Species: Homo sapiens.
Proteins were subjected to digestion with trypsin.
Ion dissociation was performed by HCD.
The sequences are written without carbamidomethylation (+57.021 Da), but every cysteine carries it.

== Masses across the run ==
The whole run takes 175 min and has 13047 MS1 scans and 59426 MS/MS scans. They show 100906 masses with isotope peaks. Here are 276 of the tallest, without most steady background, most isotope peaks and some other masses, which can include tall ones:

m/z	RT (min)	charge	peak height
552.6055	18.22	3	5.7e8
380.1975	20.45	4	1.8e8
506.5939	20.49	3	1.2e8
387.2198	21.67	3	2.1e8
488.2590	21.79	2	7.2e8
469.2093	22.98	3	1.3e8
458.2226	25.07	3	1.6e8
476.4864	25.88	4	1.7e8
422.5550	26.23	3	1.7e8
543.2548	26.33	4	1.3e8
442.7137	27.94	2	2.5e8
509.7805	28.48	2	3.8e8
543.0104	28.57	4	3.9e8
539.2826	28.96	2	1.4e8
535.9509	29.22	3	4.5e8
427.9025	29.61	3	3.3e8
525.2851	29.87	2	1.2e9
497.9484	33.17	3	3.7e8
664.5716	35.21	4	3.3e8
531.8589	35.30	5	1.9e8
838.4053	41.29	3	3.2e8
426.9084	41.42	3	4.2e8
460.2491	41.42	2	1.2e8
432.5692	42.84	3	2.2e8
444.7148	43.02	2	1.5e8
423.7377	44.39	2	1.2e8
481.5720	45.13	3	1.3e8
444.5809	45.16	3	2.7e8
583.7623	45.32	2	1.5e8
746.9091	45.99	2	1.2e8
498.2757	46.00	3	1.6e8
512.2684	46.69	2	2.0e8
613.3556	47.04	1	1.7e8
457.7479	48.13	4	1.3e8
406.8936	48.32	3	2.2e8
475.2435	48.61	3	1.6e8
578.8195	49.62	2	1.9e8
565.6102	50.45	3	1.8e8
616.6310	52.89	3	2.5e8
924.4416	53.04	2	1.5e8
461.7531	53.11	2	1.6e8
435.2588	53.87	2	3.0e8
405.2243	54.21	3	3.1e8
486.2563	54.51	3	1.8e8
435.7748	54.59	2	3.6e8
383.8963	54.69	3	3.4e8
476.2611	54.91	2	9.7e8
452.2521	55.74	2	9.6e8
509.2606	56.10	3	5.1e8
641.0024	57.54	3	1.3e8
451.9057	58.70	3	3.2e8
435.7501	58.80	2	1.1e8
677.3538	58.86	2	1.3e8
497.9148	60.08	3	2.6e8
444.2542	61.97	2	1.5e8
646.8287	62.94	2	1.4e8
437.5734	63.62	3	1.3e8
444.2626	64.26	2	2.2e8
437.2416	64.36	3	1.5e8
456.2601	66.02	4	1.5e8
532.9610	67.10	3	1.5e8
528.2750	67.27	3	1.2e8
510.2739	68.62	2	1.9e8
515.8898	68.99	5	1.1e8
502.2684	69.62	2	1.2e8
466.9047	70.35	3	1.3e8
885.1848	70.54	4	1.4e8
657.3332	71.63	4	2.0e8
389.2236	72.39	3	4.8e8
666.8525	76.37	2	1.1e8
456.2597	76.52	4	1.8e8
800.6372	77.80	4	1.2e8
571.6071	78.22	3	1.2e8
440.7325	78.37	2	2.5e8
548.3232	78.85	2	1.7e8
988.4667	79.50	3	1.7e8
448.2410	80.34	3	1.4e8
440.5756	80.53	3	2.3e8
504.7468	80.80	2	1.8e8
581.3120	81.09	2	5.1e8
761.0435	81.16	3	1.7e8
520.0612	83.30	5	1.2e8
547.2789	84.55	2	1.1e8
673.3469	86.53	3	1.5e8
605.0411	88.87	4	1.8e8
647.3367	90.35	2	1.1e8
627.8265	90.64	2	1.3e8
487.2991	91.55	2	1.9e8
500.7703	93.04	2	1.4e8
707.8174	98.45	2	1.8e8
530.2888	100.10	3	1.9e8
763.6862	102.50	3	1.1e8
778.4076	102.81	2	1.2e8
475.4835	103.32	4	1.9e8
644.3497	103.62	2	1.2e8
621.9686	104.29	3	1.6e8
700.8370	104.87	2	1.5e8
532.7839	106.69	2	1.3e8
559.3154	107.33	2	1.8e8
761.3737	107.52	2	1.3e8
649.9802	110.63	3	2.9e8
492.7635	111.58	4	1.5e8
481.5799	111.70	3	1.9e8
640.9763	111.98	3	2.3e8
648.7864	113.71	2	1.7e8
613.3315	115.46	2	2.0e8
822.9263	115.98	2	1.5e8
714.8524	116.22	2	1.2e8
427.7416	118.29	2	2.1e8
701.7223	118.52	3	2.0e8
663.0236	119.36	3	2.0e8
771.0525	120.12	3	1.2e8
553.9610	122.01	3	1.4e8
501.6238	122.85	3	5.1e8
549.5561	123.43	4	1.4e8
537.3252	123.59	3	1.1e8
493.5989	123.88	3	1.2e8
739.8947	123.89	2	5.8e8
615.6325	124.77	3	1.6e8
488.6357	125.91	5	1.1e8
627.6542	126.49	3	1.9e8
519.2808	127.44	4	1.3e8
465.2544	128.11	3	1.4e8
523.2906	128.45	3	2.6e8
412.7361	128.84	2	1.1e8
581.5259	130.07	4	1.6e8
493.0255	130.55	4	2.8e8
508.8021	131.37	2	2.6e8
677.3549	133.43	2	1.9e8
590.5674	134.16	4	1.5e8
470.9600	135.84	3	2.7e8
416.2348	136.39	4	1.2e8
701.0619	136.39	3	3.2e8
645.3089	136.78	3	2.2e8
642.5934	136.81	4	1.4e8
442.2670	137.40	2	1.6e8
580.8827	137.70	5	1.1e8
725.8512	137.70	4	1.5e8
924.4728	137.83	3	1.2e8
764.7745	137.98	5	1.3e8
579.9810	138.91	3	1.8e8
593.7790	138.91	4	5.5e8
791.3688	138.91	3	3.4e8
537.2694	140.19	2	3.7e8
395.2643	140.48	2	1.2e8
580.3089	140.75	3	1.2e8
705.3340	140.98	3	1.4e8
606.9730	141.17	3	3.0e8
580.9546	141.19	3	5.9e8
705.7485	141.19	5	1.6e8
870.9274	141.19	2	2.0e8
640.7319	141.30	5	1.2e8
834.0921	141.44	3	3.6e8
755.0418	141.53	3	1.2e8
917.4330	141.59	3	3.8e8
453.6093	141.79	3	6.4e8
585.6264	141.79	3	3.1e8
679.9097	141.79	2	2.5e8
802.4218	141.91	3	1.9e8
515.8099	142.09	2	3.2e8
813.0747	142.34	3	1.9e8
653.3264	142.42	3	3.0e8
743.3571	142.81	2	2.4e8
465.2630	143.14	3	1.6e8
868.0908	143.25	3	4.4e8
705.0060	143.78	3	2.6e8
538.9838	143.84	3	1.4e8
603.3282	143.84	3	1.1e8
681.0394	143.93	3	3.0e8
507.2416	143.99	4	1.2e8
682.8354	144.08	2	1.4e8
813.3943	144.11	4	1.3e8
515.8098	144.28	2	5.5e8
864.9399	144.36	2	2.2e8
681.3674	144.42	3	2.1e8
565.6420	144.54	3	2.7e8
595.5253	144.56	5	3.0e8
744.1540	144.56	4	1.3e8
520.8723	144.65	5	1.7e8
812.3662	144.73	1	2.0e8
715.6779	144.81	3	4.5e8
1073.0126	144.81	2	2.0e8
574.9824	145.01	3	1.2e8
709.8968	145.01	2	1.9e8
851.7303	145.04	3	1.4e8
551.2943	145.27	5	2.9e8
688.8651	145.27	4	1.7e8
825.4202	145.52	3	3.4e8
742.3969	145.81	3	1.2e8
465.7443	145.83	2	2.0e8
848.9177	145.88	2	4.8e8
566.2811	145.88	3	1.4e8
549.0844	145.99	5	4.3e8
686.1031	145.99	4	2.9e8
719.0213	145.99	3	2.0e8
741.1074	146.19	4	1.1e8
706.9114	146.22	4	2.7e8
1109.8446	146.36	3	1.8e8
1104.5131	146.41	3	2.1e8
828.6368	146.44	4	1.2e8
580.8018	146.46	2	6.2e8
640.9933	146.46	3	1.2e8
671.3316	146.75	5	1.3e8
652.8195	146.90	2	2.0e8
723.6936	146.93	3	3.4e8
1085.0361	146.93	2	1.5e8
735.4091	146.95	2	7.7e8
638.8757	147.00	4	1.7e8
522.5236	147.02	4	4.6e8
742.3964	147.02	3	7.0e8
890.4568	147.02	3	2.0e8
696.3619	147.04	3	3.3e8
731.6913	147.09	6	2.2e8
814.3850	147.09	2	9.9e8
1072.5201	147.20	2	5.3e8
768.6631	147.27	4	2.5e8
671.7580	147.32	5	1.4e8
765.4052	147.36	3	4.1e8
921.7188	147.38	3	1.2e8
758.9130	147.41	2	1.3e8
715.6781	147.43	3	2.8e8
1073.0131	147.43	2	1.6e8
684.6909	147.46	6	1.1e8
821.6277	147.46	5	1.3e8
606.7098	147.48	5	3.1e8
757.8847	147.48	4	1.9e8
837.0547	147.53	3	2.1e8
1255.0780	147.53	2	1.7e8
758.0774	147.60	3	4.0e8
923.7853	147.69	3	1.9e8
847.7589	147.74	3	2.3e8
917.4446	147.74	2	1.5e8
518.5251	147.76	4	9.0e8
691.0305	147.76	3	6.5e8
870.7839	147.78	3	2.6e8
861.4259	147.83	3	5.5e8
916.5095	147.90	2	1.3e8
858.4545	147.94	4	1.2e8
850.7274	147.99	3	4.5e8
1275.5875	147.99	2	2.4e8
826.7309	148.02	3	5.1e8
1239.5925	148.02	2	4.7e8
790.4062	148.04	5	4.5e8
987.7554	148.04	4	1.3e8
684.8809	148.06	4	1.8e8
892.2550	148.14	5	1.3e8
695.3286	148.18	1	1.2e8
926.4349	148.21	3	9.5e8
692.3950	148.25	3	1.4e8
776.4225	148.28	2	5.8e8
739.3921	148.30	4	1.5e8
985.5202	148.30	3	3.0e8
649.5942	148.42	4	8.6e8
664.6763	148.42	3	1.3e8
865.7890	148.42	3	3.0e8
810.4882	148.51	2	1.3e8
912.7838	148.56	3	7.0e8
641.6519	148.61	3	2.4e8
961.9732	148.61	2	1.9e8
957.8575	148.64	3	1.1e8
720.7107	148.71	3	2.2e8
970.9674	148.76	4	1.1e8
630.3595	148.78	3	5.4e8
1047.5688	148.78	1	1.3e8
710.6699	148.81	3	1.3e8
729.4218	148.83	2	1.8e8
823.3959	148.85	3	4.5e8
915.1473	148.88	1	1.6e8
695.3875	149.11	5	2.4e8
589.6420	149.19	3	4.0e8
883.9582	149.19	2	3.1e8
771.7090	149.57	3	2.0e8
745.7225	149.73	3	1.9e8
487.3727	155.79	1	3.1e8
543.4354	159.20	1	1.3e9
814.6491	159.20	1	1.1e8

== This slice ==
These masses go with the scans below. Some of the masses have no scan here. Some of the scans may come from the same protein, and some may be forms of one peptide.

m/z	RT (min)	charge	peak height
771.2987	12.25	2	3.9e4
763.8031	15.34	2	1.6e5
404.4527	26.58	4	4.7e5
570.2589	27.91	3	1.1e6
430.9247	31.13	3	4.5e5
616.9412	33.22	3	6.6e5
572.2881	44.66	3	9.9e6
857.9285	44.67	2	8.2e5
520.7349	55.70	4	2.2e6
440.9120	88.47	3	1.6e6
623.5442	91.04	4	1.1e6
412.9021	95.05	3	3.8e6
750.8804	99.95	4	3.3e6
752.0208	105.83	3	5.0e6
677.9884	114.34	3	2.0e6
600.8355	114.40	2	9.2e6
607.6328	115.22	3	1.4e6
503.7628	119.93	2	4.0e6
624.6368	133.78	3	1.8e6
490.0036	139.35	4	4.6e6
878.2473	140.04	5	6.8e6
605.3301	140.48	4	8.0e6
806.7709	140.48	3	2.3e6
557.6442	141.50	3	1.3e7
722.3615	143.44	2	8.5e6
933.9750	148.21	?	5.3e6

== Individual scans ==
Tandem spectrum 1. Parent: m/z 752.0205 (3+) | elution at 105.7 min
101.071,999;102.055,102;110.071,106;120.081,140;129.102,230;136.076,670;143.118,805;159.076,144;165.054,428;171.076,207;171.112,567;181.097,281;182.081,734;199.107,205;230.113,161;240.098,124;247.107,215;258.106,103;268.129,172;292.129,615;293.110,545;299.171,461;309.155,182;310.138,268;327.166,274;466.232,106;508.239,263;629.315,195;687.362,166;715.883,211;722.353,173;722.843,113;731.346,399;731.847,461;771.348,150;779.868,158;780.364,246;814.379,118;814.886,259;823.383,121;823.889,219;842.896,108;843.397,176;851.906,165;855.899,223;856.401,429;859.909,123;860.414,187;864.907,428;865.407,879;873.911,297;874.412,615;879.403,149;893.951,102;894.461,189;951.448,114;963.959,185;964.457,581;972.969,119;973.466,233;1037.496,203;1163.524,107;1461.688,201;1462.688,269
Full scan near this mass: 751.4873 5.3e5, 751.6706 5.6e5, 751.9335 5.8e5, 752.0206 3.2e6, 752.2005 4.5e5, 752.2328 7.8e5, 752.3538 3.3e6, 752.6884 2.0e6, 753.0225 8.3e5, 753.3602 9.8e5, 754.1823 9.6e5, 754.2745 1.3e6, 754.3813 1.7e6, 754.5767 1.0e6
Matched peaks: 101.071: Imm-Q; 102.055: Imm-E; 110.071: Imm-H; 120.081: Imm-F; 136.076: Imm-Y; 143.118: a2; 171.112: b2; 181.097: internal TP-H2O; 182.081: y1; 199.107: internal TP; 230.113: internal TQ; 292.129: y2-H2O; 293.110: y2-NH3; 299.171: b3; 309.155: internal PTQ-H2O; 310.138: y2; 327.166: internal PTQ; 508.239: y4; 731.346: b13++; 731.847: b13++ isotope; 779.868: b14++; 780.364: y13-H2O++; 814.379: b15-H2O++; 823.383: b15++; 823.889: b15++ isotope; 864.907: b16-H2O++; 865.407: b16-H2O++ isotope; 873.911: b16++; 874.412: b16++ isotope; 963.959: b18-H2O++; 972.969: b18++; 973.466: b18++ isotope; 1461.688: b13; 1462.688: b13 isotope
Sequence: GLQFGSSFQRHSEPSTPTQY
How sure: 90%
Source protein: Disks large-associated protein 2 (DLGAP2, Q9P1A6)

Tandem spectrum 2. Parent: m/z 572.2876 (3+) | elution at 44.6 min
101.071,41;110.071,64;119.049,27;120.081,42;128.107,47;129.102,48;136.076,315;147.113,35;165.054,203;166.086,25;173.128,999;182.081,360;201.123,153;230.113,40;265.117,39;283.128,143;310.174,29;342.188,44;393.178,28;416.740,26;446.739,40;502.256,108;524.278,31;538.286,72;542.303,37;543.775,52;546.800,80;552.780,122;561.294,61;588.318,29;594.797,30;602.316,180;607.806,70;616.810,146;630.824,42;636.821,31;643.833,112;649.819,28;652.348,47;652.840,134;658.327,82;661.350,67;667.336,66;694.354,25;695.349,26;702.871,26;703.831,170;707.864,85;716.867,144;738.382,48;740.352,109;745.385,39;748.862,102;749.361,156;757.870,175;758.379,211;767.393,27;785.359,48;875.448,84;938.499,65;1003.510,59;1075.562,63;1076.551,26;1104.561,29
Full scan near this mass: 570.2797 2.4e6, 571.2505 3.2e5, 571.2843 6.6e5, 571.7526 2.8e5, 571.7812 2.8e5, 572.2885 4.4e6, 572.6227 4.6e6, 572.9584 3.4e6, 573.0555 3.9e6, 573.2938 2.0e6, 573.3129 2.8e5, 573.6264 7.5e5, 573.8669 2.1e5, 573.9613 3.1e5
Matched peaks: 101.071: Imm-Q; 110.071: Imm-H; 136.076: Imm-Y; 173.128: a2; 182.081: y1; 201.123: b2; 230.113: internal QT; 265.117: y2-H2O; 283.128: y2; 342.188: internal GQR; 393.178: y3-H2O; 538.286: b10++; 542.303: b5; 602.316: b11++; 643.833: b12-H2O++; 652.840: b12++; 707.864: b13-H2O++; 716.867: b13++; 748.862: y13-H2O++; 749.361: y13-NH3++; 757.870: y13++; 758.379: b14-H2O++; 767.393: b14++; 938.499: b9; 1075.562: b10
Sequence: SIGQRPLGEHQTQTY
How sure: 99%
Source protein: Disks large-associated protein 2 (DLGAP2, Q9P1A6)

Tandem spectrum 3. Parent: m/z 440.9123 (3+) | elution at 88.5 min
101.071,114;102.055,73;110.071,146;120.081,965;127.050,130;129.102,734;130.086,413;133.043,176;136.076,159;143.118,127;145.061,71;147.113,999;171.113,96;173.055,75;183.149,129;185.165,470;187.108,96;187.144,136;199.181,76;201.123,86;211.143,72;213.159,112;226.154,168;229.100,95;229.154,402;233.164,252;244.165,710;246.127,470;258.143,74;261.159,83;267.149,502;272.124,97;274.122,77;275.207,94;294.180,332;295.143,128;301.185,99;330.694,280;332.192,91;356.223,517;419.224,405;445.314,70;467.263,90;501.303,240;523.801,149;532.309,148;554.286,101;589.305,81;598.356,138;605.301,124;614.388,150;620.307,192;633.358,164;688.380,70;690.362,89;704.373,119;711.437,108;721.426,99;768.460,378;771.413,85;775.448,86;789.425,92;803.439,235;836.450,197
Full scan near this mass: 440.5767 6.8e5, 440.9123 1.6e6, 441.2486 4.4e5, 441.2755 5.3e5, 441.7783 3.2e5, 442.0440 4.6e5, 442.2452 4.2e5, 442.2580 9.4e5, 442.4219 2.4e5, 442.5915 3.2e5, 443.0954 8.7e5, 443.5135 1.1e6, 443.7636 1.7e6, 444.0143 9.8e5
Matched peaks: 101.071: Imm-Q; 120.081: Imm-F; 129.102: y1-H2O; 130.086: y1-NH3; 145.061: a2; 147.113: y1; 173.055: b2; 258.143: a3; 332.192: y3; 419.224: y4; 532.309: y5; 589.305: b5; 633.358: y6; 688.380: b6; 771.413: b7-H2O; 789.425: b7
Sequence: GDLRFVTISGQK
How sure: 99%
Source protein: Microtubule-actin cross-linking factor 1, isoforms 1/2/3/4/5 (MACF1, Q9UPN3)

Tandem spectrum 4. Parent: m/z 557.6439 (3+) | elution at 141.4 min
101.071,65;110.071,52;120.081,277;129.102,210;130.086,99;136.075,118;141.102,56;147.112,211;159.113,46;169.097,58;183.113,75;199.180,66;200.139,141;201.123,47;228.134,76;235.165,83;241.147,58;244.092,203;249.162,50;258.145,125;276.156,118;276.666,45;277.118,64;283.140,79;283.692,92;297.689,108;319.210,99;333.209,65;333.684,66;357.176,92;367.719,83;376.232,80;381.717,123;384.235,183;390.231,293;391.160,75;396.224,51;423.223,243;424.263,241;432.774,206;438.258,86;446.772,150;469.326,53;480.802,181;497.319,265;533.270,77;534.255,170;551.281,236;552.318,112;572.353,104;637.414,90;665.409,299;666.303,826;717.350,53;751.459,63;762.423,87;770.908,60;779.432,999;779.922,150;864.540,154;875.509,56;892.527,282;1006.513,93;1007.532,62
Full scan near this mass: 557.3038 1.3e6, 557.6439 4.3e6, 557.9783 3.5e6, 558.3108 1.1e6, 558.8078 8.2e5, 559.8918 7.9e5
Matched peaks: 101.071: Imm-Q; 120.081: Imm-F; 129.102: y1-H2O; 130.086: y1-NH3; 141.102: internal PA-CO; 147.112: y1; 169.097: internal PA; 200.139: a2; 228.134: b2; 244.092: internal DQ; 249.162: b4++; 258.145: y2-H2O; 276.156: y2; 277.118: internal FE; 283.140: internal PAN; 297.689: b5++; 333.209: b6++; 357.176: internal LDQ; 381.717: b7-NH3++; 384.235: b3; 390.231: b7++; 391.160: internal DQF; 396.224: internal IPAN; 423.223: y3; 438.258: b8-NH3++; 446.772: b8++; 469.326: a4; 497.319: b4; 533.270: y4-H2O; 534.255: y4-NH3; 551.281: y4; 552.318: b10-NH3++; 637.414: a6; 665.409: b6; 666.303: y5; 762.423: b7-NH3; 770.908: y13-NH3++; 779.432: y13++; 864.540: a8; 875.509: b8-NH3; 892.527: b8; 1006.513: y8
Sequence: INRIPANLLDQFEK
How sure: 50%
Other candidates: INRLPANLLDQFEK 50%
The sequence fits with Ile and with Leu.
Source protein: Disks large-associated protein 2 (DLGAP2, Q9P1A6) (or a close relative)

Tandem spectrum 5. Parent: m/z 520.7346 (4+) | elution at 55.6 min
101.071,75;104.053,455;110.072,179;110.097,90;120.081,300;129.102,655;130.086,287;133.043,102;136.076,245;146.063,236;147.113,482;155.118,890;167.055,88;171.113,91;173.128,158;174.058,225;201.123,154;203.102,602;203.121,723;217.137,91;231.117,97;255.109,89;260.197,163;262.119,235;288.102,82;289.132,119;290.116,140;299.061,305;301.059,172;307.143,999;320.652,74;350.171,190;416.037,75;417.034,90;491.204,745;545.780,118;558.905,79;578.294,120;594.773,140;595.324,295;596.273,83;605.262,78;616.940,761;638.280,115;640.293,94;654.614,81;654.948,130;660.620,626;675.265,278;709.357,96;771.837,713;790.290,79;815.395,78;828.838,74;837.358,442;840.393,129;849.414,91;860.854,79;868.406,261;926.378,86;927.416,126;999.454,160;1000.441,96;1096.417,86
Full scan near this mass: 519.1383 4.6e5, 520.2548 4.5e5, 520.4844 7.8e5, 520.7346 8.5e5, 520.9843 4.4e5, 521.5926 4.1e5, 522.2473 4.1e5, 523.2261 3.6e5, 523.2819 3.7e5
Matched peaks: 101.071: Imm-Q; 104.053: Imm-M; 110.072: Imm-H; 129.102: y1-H2O; 130.086: y1-NH3; 133.043: Imm-C(cam); 147.113: y1; 203.121: a2; 231.117: b2; 289.132: y2-H2O; 290.116: y2-NH3; 307.143: y2; 491.204: y7++; 605.262: y9++; 616.940: y14+++; 660.620: y15+++
Sequence: VMSQRHMIDGRWCDCK isolated at M+1
How sure: 90%
Source protein: TAR DNA-binding protein 43 (TARDBP, Q13148)

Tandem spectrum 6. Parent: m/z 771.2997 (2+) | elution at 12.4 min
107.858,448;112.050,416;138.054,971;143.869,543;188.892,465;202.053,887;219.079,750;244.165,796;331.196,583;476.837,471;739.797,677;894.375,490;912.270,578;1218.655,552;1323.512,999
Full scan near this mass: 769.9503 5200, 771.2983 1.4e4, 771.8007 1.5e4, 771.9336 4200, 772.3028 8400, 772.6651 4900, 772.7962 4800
Matched peaks: 219.079: b2; 244.165: y2; 331.196: y3; 1323.512: y13
Sequence: AM(ox)GDEESGESDSSPK
How sure: 60%
Source protein: Disks large-associated protein 2 (DLGAP2, Q9P1A6), if the peptide is right

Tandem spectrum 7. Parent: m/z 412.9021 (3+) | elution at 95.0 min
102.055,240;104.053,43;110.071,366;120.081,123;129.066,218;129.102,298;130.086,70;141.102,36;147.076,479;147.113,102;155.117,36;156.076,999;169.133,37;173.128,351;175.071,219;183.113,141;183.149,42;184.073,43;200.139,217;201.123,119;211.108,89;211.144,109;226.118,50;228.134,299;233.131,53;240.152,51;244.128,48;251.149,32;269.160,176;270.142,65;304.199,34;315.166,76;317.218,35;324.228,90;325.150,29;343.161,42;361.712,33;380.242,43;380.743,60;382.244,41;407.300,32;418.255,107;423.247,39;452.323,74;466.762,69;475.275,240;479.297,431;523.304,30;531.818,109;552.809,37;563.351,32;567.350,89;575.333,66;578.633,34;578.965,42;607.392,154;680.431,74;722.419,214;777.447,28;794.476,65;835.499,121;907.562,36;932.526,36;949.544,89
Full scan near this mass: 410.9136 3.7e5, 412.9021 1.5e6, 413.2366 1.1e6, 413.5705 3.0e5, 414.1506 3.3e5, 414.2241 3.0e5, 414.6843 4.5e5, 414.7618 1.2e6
Matched peaks: 110.071: Imm-H; 147.076: a2; 156.076: y1; 173.128: internal SL-CO; 175.071: b2; 183.113: internal SL-H2O; 183.149: internal PL-CO; 200.139: internal LN-CO; 201.123: internal SL; 211.144: internal PL; 228.134: internal LN; 240.152: y4++; 244.128: internal DK; 251.149: y2-H2O; 269.160: y2; 270.142: b3-H2O; 304.199: y5++; 315.166: internal SLN; 324.228: internal PLL; 343.161: internal NLD; 361.712: y6++; 382.244: y3; 418.255: y7++; 452.323: internal KPLL; 466.762: y8-NH3++; 475.275: y8++; 479.297: y4; 523.304: y9-NH3++; 531.818: y9++; 575.333: y10++; 607.392: y5; 722.419: y6; 835.499: y7; 932.526: y8-NH3; 949.544: y8
Sequence: SSLNLDKPLLH
How sure: 99%
Source protein: Disks large-associated protein 2 (DLGAP2, Q9P1A6)

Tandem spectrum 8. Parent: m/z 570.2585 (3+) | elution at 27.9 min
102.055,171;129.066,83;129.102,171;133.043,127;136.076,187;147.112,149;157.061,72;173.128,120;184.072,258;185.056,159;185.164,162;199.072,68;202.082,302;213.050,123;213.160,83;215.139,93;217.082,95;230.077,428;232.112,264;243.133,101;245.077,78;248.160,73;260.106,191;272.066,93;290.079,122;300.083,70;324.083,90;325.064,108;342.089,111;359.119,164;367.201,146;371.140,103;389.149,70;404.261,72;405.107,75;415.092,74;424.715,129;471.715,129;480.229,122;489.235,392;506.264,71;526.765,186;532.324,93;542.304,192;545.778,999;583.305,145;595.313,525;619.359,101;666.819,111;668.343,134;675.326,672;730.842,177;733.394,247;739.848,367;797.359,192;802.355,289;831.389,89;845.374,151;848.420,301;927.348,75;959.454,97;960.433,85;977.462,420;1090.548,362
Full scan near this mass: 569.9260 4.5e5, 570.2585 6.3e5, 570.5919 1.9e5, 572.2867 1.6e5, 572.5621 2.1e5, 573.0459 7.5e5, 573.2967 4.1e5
Matched peaks: 102.055: Imm-E; 129.102: y1-H2O; 133.043: Imm-C(cam); 147.112: y1; 185.164: internal VL-CO; 202.082: a2; 213.050: b2-NH3; 213.160: internal VL; 215.139: internal LE-CO; 217.082: internal DE-CO; 230.077: b2; 232.112: internal CV-CO; 243.133: internal LE; 245.077: internal DE; 248.160: y2; 260.106: internal CV; 290.079: internal EC; 342.089: b3-NH3; 359.119: b3; 367.201: y6++; 371.140: internal ECV-H2O; 389.149: internal ECV; 404.261: y3; 405.107: internal DEC; 424.715: y7++; 480.229: y8-H2O++; 489.235: y8++; 532.324: y4; 545.778: y9++; 595.313: y10++; 666.819: y11-NH3++; 675.326: y11++; 730.842: y12-H2O++; 733.394: y6; 739.848: y12++; 797.359: y13++; 831.389: y7-NH3; 848.420: y7; 959.454: y8-H2O; 960.433: y8-NH3; 977.462: y8; 1090.548: y9
Sequence: NDECVLEDNSQRTK isolated at M+1
How sure: 99%
Source protein: Microtubule-actin cross-linking factor 1, isoforms 1/2/3/4/5 (MACF1, Q9UPN3)

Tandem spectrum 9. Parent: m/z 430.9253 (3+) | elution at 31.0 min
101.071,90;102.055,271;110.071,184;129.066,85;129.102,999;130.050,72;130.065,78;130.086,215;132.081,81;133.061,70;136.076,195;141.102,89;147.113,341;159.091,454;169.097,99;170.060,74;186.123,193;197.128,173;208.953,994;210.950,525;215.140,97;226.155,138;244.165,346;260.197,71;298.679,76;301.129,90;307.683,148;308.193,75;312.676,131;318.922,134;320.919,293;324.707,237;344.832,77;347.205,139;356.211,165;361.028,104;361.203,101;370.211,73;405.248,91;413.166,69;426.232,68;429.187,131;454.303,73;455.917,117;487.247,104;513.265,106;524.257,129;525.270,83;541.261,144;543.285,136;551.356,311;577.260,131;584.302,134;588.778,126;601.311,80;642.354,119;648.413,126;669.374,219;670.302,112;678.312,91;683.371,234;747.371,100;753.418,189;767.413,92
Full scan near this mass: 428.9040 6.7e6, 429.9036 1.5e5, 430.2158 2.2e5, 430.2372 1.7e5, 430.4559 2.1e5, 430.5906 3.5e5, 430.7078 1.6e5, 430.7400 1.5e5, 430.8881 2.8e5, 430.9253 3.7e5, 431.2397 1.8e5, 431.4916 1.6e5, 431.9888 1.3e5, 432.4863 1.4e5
Matched peaks: 102.055: a1; 129.102: y1-H2O; 130.086: y1-NH3; 147.113: y1; 226.155: y2-H2O; 244.165: y2; 312.676: b5-H2O++; 324.707: y6++; 361.203: b6-H2O++; 370.211: b6++; 405.248: internal PPPI; 454.303: y4; 543.285: b4; 551.356: y5; 642.354: b5; 648.413: y6
Sequence: EERKVPPPIPK isolated at M+1
How sure: 99%
Source protein: Disks large-associated protein 2 (DLGAP2, Q9P1A6)

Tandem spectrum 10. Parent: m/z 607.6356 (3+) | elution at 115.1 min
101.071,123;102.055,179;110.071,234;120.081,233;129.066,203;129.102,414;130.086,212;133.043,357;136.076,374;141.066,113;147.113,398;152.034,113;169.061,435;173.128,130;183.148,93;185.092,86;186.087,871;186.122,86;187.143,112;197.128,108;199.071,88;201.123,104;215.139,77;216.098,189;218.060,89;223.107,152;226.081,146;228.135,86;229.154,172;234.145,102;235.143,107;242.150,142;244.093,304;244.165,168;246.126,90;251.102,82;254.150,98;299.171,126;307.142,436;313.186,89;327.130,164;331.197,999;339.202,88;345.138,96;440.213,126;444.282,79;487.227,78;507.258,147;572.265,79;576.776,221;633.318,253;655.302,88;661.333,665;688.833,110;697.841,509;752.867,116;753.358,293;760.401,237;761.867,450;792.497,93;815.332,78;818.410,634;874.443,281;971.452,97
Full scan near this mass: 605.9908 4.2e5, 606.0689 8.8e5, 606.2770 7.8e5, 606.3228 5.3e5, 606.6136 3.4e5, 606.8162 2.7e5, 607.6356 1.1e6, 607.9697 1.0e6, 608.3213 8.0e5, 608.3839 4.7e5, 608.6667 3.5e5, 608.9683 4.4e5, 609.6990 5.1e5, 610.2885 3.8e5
Matched peaks: 101.071: Imm-Q; 102.055: Imm-E; 129.102: y1-H2O; 130.086: y1-NH3; 133.043: Imm-C(cam); 147.113: y1; 169.061: b2-NH3; 186.087: b2; 299.171: b3; 307.142: y2; 507.258: y4; 576.776: y9++; 633.318: y10++; 688.833: y11-H2O++; 697.841: y11++; 752.867: y12-H2O++; 753.358: y12-NH3++; 761.867: y12++; 818.410: y13++
Sequence: GQLQELSTRWDTVCK
How sure: 99%
Source protein: Microtubule-actin cross-linking factor 1, isoforms 1/2/3/4/5 (MACF1, Q9UPN3)
Probable co-eluting peptide: NETLGGTCLNVGCIPSK, charge 3, m/z 607.29; its peaks: 234.145: y2; 244.093: b2; 331.197: y3; 345.138: b3; 444.282: y4; 572.265: b6; 661.333: y6; 760.401: y7; 874.443: y8

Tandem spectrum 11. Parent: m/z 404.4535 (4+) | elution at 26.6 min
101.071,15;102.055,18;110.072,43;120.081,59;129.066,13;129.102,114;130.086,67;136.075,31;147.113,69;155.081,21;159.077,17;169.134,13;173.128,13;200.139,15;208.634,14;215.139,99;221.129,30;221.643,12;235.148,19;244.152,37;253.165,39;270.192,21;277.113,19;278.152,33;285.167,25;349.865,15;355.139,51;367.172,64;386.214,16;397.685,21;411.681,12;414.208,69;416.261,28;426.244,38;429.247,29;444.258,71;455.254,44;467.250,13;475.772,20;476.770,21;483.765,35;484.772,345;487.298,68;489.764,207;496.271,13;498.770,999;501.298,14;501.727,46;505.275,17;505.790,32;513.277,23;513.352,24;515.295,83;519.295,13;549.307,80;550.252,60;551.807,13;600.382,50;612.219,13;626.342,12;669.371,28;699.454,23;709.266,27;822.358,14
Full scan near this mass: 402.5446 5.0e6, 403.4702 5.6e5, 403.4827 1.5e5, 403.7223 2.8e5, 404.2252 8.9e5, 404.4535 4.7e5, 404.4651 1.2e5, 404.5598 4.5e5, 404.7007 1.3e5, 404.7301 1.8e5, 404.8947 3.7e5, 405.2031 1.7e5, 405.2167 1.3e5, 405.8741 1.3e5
Matched peaks: 101.071: Imm-Q; 102.055: Imm-E; 110.072: Imm-H; 129.102: y1-H2O; 130.086: y1-NH3; 147.113: y1; 253.165: b2-NH3; 270.192: b2; 278.152: y2; 367.172: y9+++; 416.261: a4; 426.244: b4-H2O; 444.258: b4; 487.298: a5; 501.727: y8++; 515.295: b5; 519.295: y4; 550.252: y9++; 669.371: b7
Sequence: LRSSAPGECHQIMK isolated at M+1
How sure: 99%
Source protein: Microtubule-actin cross-linking factor 1, isoforms 1/2/3/4/5 (MACF1, Q9UPN3)

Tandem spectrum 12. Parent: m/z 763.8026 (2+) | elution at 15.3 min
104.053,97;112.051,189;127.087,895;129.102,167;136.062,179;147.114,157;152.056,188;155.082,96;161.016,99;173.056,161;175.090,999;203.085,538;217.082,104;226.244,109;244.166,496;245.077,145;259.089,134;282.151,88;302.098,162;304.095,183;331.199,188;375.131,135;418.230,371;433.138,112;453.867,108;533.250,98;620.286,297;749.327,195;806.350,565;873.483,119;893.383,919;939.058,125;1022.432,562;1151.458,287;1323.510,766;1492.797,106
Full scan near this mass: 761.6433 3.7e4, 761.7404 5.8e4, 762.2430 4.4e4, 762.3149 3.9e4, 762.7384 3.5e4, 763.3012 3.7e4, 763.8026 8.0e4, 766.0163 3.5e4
Matched peaks: 104.053: Imm-M; 129.102: y1-H2O; 147.114: y1; 173.056: internal GD; 175.090: a2; 203.085: b2; 217.082: internal ES; 244.166: y2; 245.077: internal DE; 302.098: internal GDE; 304.095: internal MGD; 331.199: y3; 375.131: b4; 418.230: y4; 433.138: internal MGDE; 533.250: y5; 620.286: y6; 749.327: y7; 806.350: y8; 893.383: y9; 1022.432: y10; 1151.458: y11; 1323.510: y13
Sequence: AMGDEESGESDSSPK isolated at M+1
How sure: 99%
Source protein: Disks large-associated protein 2 (DLGAP2, Q9P1A6)

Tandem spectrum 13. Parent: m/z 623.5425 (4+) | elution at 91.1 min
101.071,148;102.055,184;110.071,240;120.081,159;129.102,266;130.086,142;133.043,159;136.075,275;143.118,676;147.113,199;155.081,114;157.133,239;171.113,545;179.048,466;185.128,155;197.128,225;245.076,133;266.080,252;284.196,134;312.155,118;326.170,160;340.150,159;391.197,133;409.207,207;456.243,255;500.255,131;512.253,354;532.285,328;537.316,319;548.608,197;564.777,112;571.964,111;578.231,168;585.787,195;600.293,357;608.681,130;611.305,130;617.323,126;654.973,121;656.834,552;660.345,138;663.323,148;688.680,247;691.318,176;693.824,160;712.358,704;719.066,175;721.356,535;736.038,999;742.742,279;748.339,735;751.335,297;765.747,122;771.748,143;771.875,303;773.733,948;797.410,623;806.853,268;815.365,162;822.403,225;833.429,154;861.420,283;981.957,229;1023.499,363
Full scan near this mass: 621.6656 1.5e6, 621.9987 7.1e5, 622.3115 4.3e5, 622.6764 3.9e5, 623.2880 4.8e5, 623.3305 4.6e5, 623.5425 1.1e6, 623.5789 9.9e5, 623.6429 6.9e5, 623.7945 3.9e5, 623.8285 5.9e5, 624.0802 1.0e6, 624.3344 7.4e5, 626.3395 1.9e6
Matched peaks: 101.071: Imm-Q; 102.055: Imm-E; 110.071: Imm-H; 120.081: Imm-F; 133.043: Imm-C(cam); 136.075: Imm-Y; 284.196: internal IGI; 512.253: y8++; 532.285: y4; 578.231: b5; 585.787: y9++; 660.345: y5; 663.323: a6; 691.318: b6; 693.824: y11++; 748.339: b7; 751.335: y12++; 797.410: y6; 806.853: y13-NH3++; 815.365: y13++; 833.429: a8; 861.420: b8; 1023.499: y8
Sequence: SRCSSIGIQDSEFPEHQPYPR isolated at M+1
How sure: 99%
Source protein: Disks large-associated protein 2 (DLGAP2, Q9P1A6)

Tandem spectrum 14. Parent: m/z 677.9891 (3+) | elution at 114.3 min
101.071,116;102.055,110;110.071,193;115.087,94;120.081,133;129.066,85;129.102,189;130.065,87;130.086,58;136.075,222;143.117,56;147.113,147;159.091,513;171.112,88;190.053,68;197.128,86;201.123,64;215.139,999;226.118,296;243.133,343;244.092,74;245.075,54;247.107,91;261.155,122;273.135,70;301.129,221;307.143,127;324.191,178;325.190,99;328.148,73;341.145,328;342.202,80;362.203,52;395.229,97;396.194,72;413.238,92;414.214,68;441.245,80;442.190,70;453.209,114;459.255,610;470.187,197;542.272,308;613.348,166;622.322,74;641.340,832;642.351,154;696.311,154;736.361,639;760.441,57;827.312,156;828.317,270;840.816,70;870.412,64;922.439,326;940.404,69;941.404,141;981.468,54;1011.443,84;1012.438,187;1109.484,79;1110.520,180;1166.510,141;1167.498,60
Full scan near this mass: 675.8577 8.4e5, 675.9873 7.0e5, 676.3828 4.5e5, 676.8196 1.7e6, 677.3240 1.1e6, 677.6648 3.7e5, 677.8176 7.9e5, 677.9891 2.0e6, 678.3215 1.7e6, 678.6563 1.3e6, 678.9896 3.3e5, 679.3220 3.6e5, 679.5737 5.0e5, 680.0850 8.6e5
Matched peaks: 101.071: Imm-Q; 102.055: Imm-E; 110.071: Imm-H; 129.102: y1-H2O; 130.086: y1-NH3; 136.075: Imm-Y; 147.113: y1; 159.091: Imm-W; 197.128: internal VP; 226.118: internal PQ; 244.092: internal QD; 245.075: internal DE; 261.155: y3; 273.135: a2; 301.129: b2; 341.145: internal PQD; 362.203: y4; 414.214: b3; 441.245: y5-H2O; 453.209: y9-NH3++; 459.255: y5; 470.187: internal PQDE; 542.272: b4; 613.348: a5; 622.322: y6; 641.340: b5; 696.311: y13++; 736.361: y8; 922.439: y9; 981.468: b8; 1110.520: b9; 1166.510: y11
Sequence: HYLQVPQDEWGGYPTGGK
How sure: 99%
Source protein: Disks large-associated protein 2 (DLGAP2, Q9P1A6)

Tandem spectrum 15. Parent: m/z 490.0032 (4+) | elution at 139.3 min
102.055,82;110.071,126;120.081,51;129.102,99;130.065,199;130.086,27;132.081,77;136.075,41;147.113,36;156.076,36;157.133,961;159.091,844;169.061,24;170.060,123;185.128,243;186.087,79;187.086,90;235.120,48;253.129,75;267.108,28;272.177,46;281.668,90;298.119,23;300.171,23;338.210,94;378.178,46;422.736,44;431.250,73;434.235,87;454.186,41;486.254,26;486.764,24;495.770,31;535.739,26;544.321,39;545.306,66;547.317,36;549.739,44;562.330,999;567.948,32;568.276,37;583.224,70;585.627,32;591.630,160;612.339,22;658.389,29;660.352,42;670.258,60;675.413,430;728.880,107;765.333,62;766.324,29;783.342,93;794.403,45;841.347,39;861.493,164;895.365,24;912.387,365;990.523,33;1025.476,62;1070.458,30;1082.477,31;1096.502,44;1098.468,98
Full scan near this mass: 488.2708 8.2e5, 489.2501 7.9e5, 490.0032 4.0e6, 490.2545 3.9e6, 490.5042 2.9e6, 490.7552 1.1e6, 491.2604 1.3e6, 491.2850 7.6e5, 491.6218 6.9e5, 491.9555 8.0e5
Matched peaks: 102.055: Imm-E; 110.071: Imm-H; 129.102: y1-H2O; 130.086: y1-NH3; 147.113: y1; 157.133: a2; 159.091: Imm-W; 185.128: b2; 186.087: internal AN; 267.108: internal HE; 272.177: internal WL-CO; 281.668: y5++; 300.171: internal WL; 338.210: y6++; 422.736: y7-NH3++; 431.250: y7++; 454.186: internal ANMH; 486.254: y12+++; 486.764: y8-H2O++; 495.770: y8++; 544.321: y5-H2O; 545.306: y5-NH3; 562.330: y5; 567.948: y14+++; 591.630: y15+++; 658.389: y6-NH3; 660.352: y11++; 675.413: y6; 728.880: y12++; 794.403: y13++; 861.493: y7; 1096.502: b10
Sequence: ALANMHESLEWLASRTK
How sure: 99%
Source protein: Exocyst complex component 4 (EXOC4, Q96A65)

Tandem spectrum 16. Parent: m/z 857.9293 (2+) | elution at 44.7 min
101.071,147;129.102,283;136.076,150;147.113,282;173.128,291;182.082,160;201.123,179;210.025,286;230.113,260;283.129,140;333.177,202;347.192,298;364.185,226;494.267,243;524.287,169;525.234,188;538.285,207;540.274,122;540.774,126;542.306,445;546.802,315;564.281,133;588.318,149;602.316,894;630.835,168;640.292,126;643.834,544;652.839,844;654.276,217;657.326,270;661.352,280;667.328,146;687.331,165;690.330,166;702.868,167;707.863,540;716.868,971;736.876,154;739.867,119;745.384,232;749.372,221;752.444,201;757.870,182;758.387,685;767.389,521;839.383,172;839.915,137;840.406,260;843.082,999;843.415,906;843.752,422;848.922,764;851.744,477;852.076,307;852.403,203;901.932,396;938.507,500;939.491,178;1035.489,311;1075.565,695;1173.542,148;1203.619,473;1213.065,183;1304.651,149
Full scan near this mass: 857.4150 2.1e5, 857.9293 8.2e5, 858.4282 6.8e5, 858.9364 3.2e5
The same neutral mass as scan 2, in a different charge state and at about the same time. Recurring here: scan 2's b10++, b11++, b12++, b13++, b14++, y1, y2 and y13++.
Matched peaks: 101.071: Imm-Q; 136.076: Imm-Y; 173.128: a2; 182.082: y1; 201.123: b2; 230.113: internal QT; 283.129: y2; 538.285: b10++; 542.306: b5; 602.316: b11++; 640.292: y5; 643.834: b12-H2O++; 652.839: b12++; 707.863: b13-H2O++; 716.868: b13++; 752.444: b7; 757.870: y13++; 758.387: b14-H2O++; 767.389: b14++; 848.922: precursor-H2O++; 938.507: b9; 1075.565: b10; 1173.542: y10; 1203.619: b11
Sequence: SIGQRPLGEHQTQTY
How sure: 99%
Source protein: Disks large-associated protein 2 (DLGAP2, Q9P1A6)

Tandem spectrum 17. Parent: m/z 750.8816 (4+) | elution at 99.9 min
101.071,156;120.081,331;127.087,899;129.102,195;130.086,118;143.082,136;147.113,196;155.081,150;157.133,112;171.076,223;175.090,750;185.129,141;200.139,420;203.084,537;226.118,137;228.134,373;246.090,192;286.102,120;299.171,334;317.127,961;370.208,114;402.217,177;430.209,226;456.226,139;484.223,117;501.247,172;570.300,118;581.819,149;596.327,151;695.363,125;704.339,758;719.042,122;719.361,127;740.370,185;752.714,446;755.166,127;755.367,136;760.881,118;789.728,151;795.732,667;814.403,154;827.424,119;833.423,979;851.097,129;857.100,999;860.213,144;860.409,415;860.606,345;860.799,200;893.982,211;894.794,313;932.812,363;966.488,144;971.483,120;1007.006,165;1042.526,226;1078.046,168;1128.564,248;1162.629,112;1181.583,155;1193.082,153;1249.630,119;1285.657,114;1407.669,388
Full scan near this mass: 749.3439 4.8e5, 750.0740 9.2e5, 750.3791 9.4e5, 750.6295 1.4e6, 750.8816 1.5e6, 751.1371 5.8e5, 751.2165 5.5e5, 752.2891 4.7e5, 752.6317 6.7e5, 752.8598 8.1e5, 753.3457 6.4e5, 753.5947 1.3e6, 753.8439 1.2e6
Matched peaks: 101.071: Imm-Q; 129.102: y1-H2O; 130.086: y1-NH3; 143.082: internal AA; 147.113: y1; 157.133: internal LA-CO; 175.090: y3++; 185.129: internal LA; 200.139: internal NL-CO; 203.084: b2; 228.134: internal NL; 246.090: internal MN; 299.171: internal NLA; 317.127: b3; 402.217: a4; 430.209: b4; 484.223: b5-NH3; 501.247: b5; 596.327: b6-H2O; 704.339: y13++; 752.714: y21+++; 760.881: y14++; 795.732: y22+++; 833.423: y23+++; 857.100: y24+++; 894.794: y25+++; 932.812: y26+++; 966.488: y9; 971.483: y17++; 1007.006: y18++; 1042.526: y19++; 1078.046: y20++; 1128.564: y21++; 1181.583: y11; 1193.082: y22++; 1249.630: y23++; 1407.669: y13
Sequence: AMNLALETAAAQRHLPESQSSSVRTSDK isolated at M+2
How sure: 99%
Source protein: Disks large-associated protein 2 (DLGAP2, Q9P1A6)

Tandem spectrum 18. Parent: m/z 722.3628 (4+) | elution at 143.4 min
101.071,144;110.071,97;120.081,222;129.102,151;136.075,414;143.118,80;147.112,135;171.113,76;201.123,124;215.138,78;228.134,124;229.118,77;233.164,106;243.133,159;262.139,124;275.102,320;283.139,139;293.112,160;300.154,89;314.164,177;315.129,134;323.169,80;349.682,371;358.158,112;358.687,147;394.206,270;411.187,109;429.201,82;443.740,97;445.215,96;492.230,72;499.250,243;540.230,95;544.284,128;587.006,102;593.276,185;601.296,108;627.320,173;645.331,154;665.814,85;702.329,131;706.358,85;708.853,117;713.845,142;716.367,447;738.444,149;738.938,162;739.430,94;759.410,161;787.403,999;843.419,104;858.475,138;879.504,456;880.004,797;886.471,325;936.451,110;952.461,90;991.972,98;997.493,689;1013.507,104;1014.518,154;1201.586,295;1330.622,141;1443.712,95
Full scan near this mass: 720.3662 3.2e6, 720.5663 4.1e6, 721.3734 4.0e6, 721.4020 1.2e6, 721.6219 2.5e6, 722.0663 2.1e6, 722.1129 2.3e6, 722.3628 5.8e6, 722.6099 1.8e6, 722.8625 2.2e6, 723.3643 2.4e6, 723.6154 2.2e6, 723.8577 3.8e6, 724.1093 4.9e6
Matched peaks: 101.071: Imm-Q; 110.071: Imm-H; 120.081: Imm-F; 129.102: y1-H2O; 143.118: internal AV-CO; 147.112: y1; 171.113: internal AV; 201.123: internal VT; 215.138: internal IT; 228.134: internal VQ; 229.118: internal DL; 243.133: internal LE; 262.139: y2; 300.154: internal ADL; 314.164: b6-H2O++; 315.129: internal QAD; 323.169: b6++; 349.682: b7-H2O++; 358.158: internal DLE; 358.687: b7++; 394.206: b8++; 443.740: b9++; 445.215: b4; 492.230: y4; 499.250: y9++; 544.284: b5; 593.276: y5; 601.296: y11++; 627.320: b6-H2O; 645.331: b6; 665.814: y12++; 706.358: y6; 713.845: y13-NH3++; 716.367: b7; 759.410: a8; 787.403: b8; 843.419: y7; 858.475: a9; 886.471: b9; 936.451: y17++; 991.972: y18-NH3++; 997.493: y9; 1201.586: y11; 1330.622: y12; 1443.712: y13
Sequence: RSNSVTAAVQADLELEGFPGHITTEDK isolated at M+1
How sure: 99%
Source protein: Disks large-associated protein 2 (DLGAP2, Q9P1A6)

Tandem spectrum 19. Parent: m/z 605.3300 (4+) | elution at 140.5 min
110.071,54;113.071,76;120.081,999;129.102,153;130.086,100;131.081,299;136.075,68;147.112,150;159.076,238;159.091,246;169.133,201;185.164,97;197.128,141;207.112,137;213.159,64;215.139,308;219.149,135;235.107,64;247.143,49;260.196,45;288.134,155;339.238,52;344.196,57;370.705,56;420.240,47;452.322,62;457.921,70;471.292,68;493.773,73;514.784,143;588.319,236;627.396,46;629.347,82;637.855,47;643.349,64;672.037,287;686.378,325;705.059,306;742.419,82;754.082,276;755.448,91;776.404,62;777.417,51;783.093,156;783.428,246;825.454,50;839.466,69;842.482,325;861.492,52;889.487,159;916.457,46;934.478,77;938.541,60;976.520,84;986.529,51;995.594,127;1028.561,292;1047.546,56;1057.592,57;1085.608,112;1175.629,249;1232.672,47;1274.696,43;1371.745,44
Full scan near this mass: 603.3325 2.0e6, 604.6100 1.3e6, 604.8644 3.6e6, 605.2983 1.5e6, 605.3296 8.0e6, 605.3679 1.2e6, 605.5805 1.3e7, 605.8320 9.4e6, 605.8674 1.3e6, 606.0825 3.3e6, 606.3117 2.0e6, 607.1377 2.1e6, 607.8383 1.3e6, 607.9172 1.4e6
Matched peaks: 120.081: Imm-F; 129.102: y1-H2O; 130.086: y1-NH3; 131.081: a2; 147.112: y1; 159.076: b2; 159.091: Imm-W; 169.133: internal PV-CO; 197.128: internal PV; 207.112: internal SF-CO; 219.149: internal FV-CO; 235.107: internal SF; 247.143: internal FV; 260.196: y2; 288.134: b3-H2O; 344.196: internal PVF; 457.921: y11+++; 471.292: y4; 514.784: y8++; 588.319: y9++; 627.396: y5; 629.347: y16+++; 637.855: y10++; 672.037: y17+++; 686.378: y11++; 705.059: y18+++; 754.082: y19+++; 755.448: y6; 783.093: y20+++; 783.428: y20+++ isotope; 825.454: y7-NH3; 842.482: y7; 916.457: b9-H2O; 934.478: b9; 1028.561: y8; 1175.629: y9; 1274.696: y10; 1371.745: y11
Sequence: ASFVQTRGSIPVFWSQRPNLK
How sure: 99%
Source protein: Phosphatidylinositol-3-phosphatase SAC1 (SACM1L, Q9NTJ5)

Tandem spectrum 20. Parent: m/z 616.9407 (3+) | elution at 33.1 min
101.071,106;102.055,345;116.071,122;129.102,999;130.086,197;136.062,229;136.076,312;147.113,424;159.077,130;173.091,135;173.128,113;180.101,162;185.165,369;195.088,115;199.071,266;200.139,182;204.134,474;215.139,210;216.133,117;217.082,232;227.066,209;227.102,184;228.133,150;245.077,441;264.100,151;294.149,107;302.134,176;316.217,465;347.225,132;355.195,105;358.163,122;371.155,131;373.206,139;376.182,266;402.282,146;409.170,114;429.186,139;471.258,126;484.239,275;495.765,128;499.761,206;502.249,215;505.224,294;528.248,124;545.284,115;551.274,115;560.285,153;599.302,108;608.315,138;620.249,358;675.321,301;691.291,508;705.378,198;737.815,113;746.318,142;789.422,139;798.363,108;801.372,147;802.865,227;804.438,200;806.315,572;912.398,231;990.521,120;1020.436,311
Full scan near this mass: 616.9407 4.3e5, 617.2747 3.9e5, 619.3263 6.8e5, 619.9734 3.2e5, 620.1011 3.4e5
Matched peaks: 102.055: a1; 129.102: y1-H2O; 130.086: y1-NH3; 147.113: y1; 204.134: y2; 217.082: a2; 227.066: b2-H2O; 245.077: b2; 302.134: y3-NH3; 358.163: b3; 376.182: y4; 505.224: y5; 620.249: y6; 691.291: y7; 737.815: y14-NH3++; 746.318: y14++; 798.363: b7-H2O; 802.865: y15++; 806.315: y8; 912.398: b8-H2O
Sequence: EDLNSKENLDADEGDGK
How sure: 99%
Source protein: Signal-induced proliferation-associated 1-like protein 2 (SIPA1L2, Q9P2F8)

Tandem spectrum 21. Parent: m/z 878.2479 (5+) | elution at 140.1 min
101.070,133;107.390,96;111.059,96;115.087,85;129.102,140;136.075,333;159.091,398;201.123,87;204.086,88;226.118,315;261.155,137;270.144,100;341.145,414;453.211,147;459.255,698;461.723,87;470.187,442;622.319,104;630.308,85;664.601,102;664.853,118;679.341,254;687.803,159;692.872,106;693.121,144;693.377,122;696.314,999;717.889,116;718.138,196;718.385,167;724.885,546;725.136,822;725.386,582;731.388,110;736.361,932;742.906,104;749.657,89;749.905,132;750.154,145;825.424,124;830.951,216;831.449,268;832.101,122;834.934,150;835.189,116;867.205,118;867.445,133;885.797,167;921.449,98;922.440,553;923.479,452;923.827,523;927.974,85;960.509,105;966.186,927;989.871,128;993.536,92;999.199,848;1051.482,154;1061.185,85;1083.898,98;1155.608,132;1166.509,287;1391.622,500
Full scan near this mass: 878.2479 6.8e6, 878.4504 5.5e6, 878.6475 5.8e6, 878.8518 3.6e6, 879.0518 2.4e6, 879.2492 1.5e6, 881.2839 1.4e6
Matched peaks: 101.070: Imm-Q; 129.102: y1-H2O; 136.075: Imm-Y; 159.091: Imm-W; 201.123: internal SL; 226.118: internal PQ; 261.155: y3; 270.144: b3-H2O; 341.145: internal PQD; 453.211: y9-NH3++; 459.255: y5; 461.723: y9++; 470.187: internal PQDE; 622.319: y6; 630.308: b6; 679.341: y7; 687.803: y13-NH3++; 696.314: y13++; 731.388: b13++; 736.361: y8; 830.951: b15++; 831.449: b22+++; 885.797: b23+++; 922.440: y9; 966.186: b25+++; 999.199: b26+++; 1051.482: y10; 1166.509: y11; 1391.622: y13
Sequence: SSLNLDKPLLHQDAKPALRPCHYLQVPQDEWGGYPTGGK isolated at M+1
How sure: 90%
Source protein: Disks large-associated protein 2 (DLGAP2, Q9P1A6)

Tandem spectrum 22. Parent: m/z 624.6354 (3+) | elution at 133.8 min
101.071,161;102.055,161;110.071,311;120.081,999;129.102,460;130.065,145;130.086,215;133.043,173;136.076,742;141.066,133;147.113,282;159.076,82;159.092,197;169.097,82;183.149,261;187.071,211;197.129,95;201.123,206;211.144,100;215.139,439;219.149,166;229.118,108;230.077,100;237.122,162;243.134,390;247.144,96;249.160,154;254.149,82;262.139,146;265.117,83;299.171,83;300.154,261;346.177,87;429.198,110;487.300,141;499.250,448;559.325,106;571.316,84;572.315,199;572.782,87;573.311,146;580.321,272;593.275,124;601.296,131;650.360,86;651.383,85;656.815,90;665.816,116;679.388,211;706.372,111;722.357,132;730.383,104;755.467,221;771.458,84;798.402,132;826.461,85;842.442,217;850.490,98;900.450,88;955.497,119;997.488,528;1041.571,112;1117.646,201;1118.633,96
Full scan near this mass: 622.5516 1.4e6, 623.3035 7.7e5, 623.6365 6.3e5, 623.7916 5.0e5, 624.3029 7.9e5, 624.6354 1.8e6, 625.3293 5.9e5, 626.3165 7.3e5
Matched peaks: 102.055: Imm-E; 110.071: Imm-H; 120.081: Imm-F; 129.102: y1-H2O; 130.086: y1-NH3; 147.113: y1; 159.076: a2; 187.071: b2; 262.139: y2; 300.154: b3; 429.198: b4; 499.250: y9++; 572.782: y10++; 593.275: y5; 601.296: y11++; 656.815: y12-H2O++; 665.816: y12++; 722.357: y13++; 900.450: y8; 997.488: y9
Sequence: ADLELEGFPGHITTEDK
How sure: 99%
Source protein: Disks large-associated protein 2 (DLGAP2, Q9P1A6)

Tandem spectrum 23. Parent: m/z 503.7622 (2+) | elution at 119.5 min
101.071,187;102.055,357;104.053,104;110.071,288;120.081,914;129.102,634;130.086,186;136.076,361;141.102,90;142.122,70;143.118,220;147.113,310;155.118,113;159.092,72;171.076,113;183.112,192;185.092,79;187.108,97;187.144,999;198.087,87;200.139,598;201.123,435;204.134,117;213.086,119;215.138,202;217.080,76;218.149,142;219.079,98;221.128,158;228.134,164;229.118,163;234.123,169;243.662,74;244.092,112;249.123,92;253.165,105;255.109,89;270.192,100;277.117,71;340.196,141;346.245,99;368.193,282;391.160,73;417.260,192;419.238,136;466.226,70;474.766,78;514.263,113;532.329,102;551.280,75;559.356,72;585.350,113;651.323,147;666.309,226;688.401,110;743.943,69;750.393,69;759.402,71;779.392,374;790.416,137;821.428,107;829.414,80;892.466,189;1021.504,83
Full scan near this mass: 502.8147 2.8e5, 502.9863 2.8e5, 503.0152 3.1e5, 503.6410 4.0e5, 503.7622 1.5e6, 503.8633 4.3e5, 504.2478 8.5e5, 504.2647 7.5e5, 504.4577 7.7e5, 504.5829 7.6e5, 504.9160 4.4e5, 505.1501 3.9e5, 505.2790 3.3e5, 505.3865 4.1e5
Matched peaks: 101.071: Imm-Q; 102.055: Imm-E; 120.081: Imm-F; 129.102: y1-H2O; 130.086: y1-NH3; 147.113: y1; 200.139: a2; 228.134: b2; 391.160: internal DQF; 551.280: y4; 666.309: y5; 779.392: y6
Sequence: NLLDQFEK
How sure: 90%
Source protein: Disks large-associated protein 2 (DLGAP2, Q9P1A6) (or a close relative)

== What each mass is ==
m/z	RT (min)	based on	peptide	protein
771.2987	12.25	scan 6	AM(ox)GDEESGESDSSPK (uncertain)	DLGAP2, if the peptide is right
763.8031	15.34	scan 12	AMGDEESGESDSSPK isolated at M+1	DLGAP2
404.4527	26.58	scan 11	LRSSAPGECHQIMK isolated at M+1	MACF1
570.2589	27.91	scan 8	NDECVLEDNSQRTK isolated at M+1	MACF1
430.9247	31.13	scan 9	EERKVPPPIPK isolated at M+1	DLGAP2
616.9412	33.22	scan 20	EDLNSKENLDADEGDGK	SIPA1L2
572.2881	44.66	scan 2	SIGQRPLGEHQTQTY	DLGAP2
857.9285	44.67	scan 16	SIGQRPLGEHQTQTY	DLGAP2
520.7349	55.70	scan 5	VMSQRHMIDGRWCDCK isolated at M+1	TARDBP
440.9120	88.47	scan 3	GDLRFVTISGQK	MACF1
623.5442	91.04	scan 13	SRCSSIGIQDSEFPEHQPYPR isolated at M+1	DLGAP2
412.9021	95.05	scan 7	SSLNLDKPLLH	DLGAP2
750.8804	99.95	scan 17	AMNLALETAAAQRHLPESQSSSVRTSDK isolated at M+2	DLGAP2
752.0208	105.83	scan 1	GLQFGSSFQRHSEPSTPTQY	DLGAP2
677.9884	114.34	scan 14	HYLQVPQDEWGGYPTGGK	DLGAP2
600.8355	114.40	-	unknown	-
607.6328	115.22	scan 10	GQLQELSTRWDTVCK	MACF1
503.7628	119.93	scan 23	NLLDQFEK	DLGAP2 (or a close relative)
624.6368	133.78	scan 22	ADLELEGFPGHITTEDK	DLGAP2
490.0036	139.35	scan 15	ALANMHESLEWLASRTK	EXOC4
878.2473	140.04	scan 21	SSLNLDKPLLHQDAKPALRPCHYLQVPQDEWGGYPTGGK isolated at M+1	DLGAP2
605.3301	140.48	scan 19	ASFVQTRGSIPVFWSQRPNLK	SACM1L
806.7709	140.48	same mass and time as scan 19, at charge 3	ASFVQTRGSIPVFWSQRPNLK	SACM1L
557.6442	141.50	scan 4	INRIPANLLDQFEK (I or L uncertain)	DLGAP2 (or a close relative)
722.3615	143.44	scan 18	RSNSVTAAVQADLELEGFPGHITTEDK isolated at M+1	DLGAP2
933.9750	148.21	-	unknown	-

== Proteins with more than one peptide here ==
- Scans 1, 2, 4, 7, 9, 12, 13, 14, 16, 17, 18, 21, 22 and 23: 13 peptides of Disks large-associated protein 2 (DLGAP2, Q9P1A6). These scans cover residues 184-197, 385-423, 440-454, 469-483, 671-698, 711-731, 768-814 and 983-993 of its 1054 residues. 2 of the peptides could also come from a close relative. Scan 6 may belong here too.
- Scans 3, 8, 10 and 11: 4 peptides of Microtubule-actin cross-linking factor 1, isoforms 1/2/3/4/5 (MACF1, Q9UPN3). These scans cover residues 889-902, 978-991, 3937-3948 and 6741-6755 of its 7388 residues.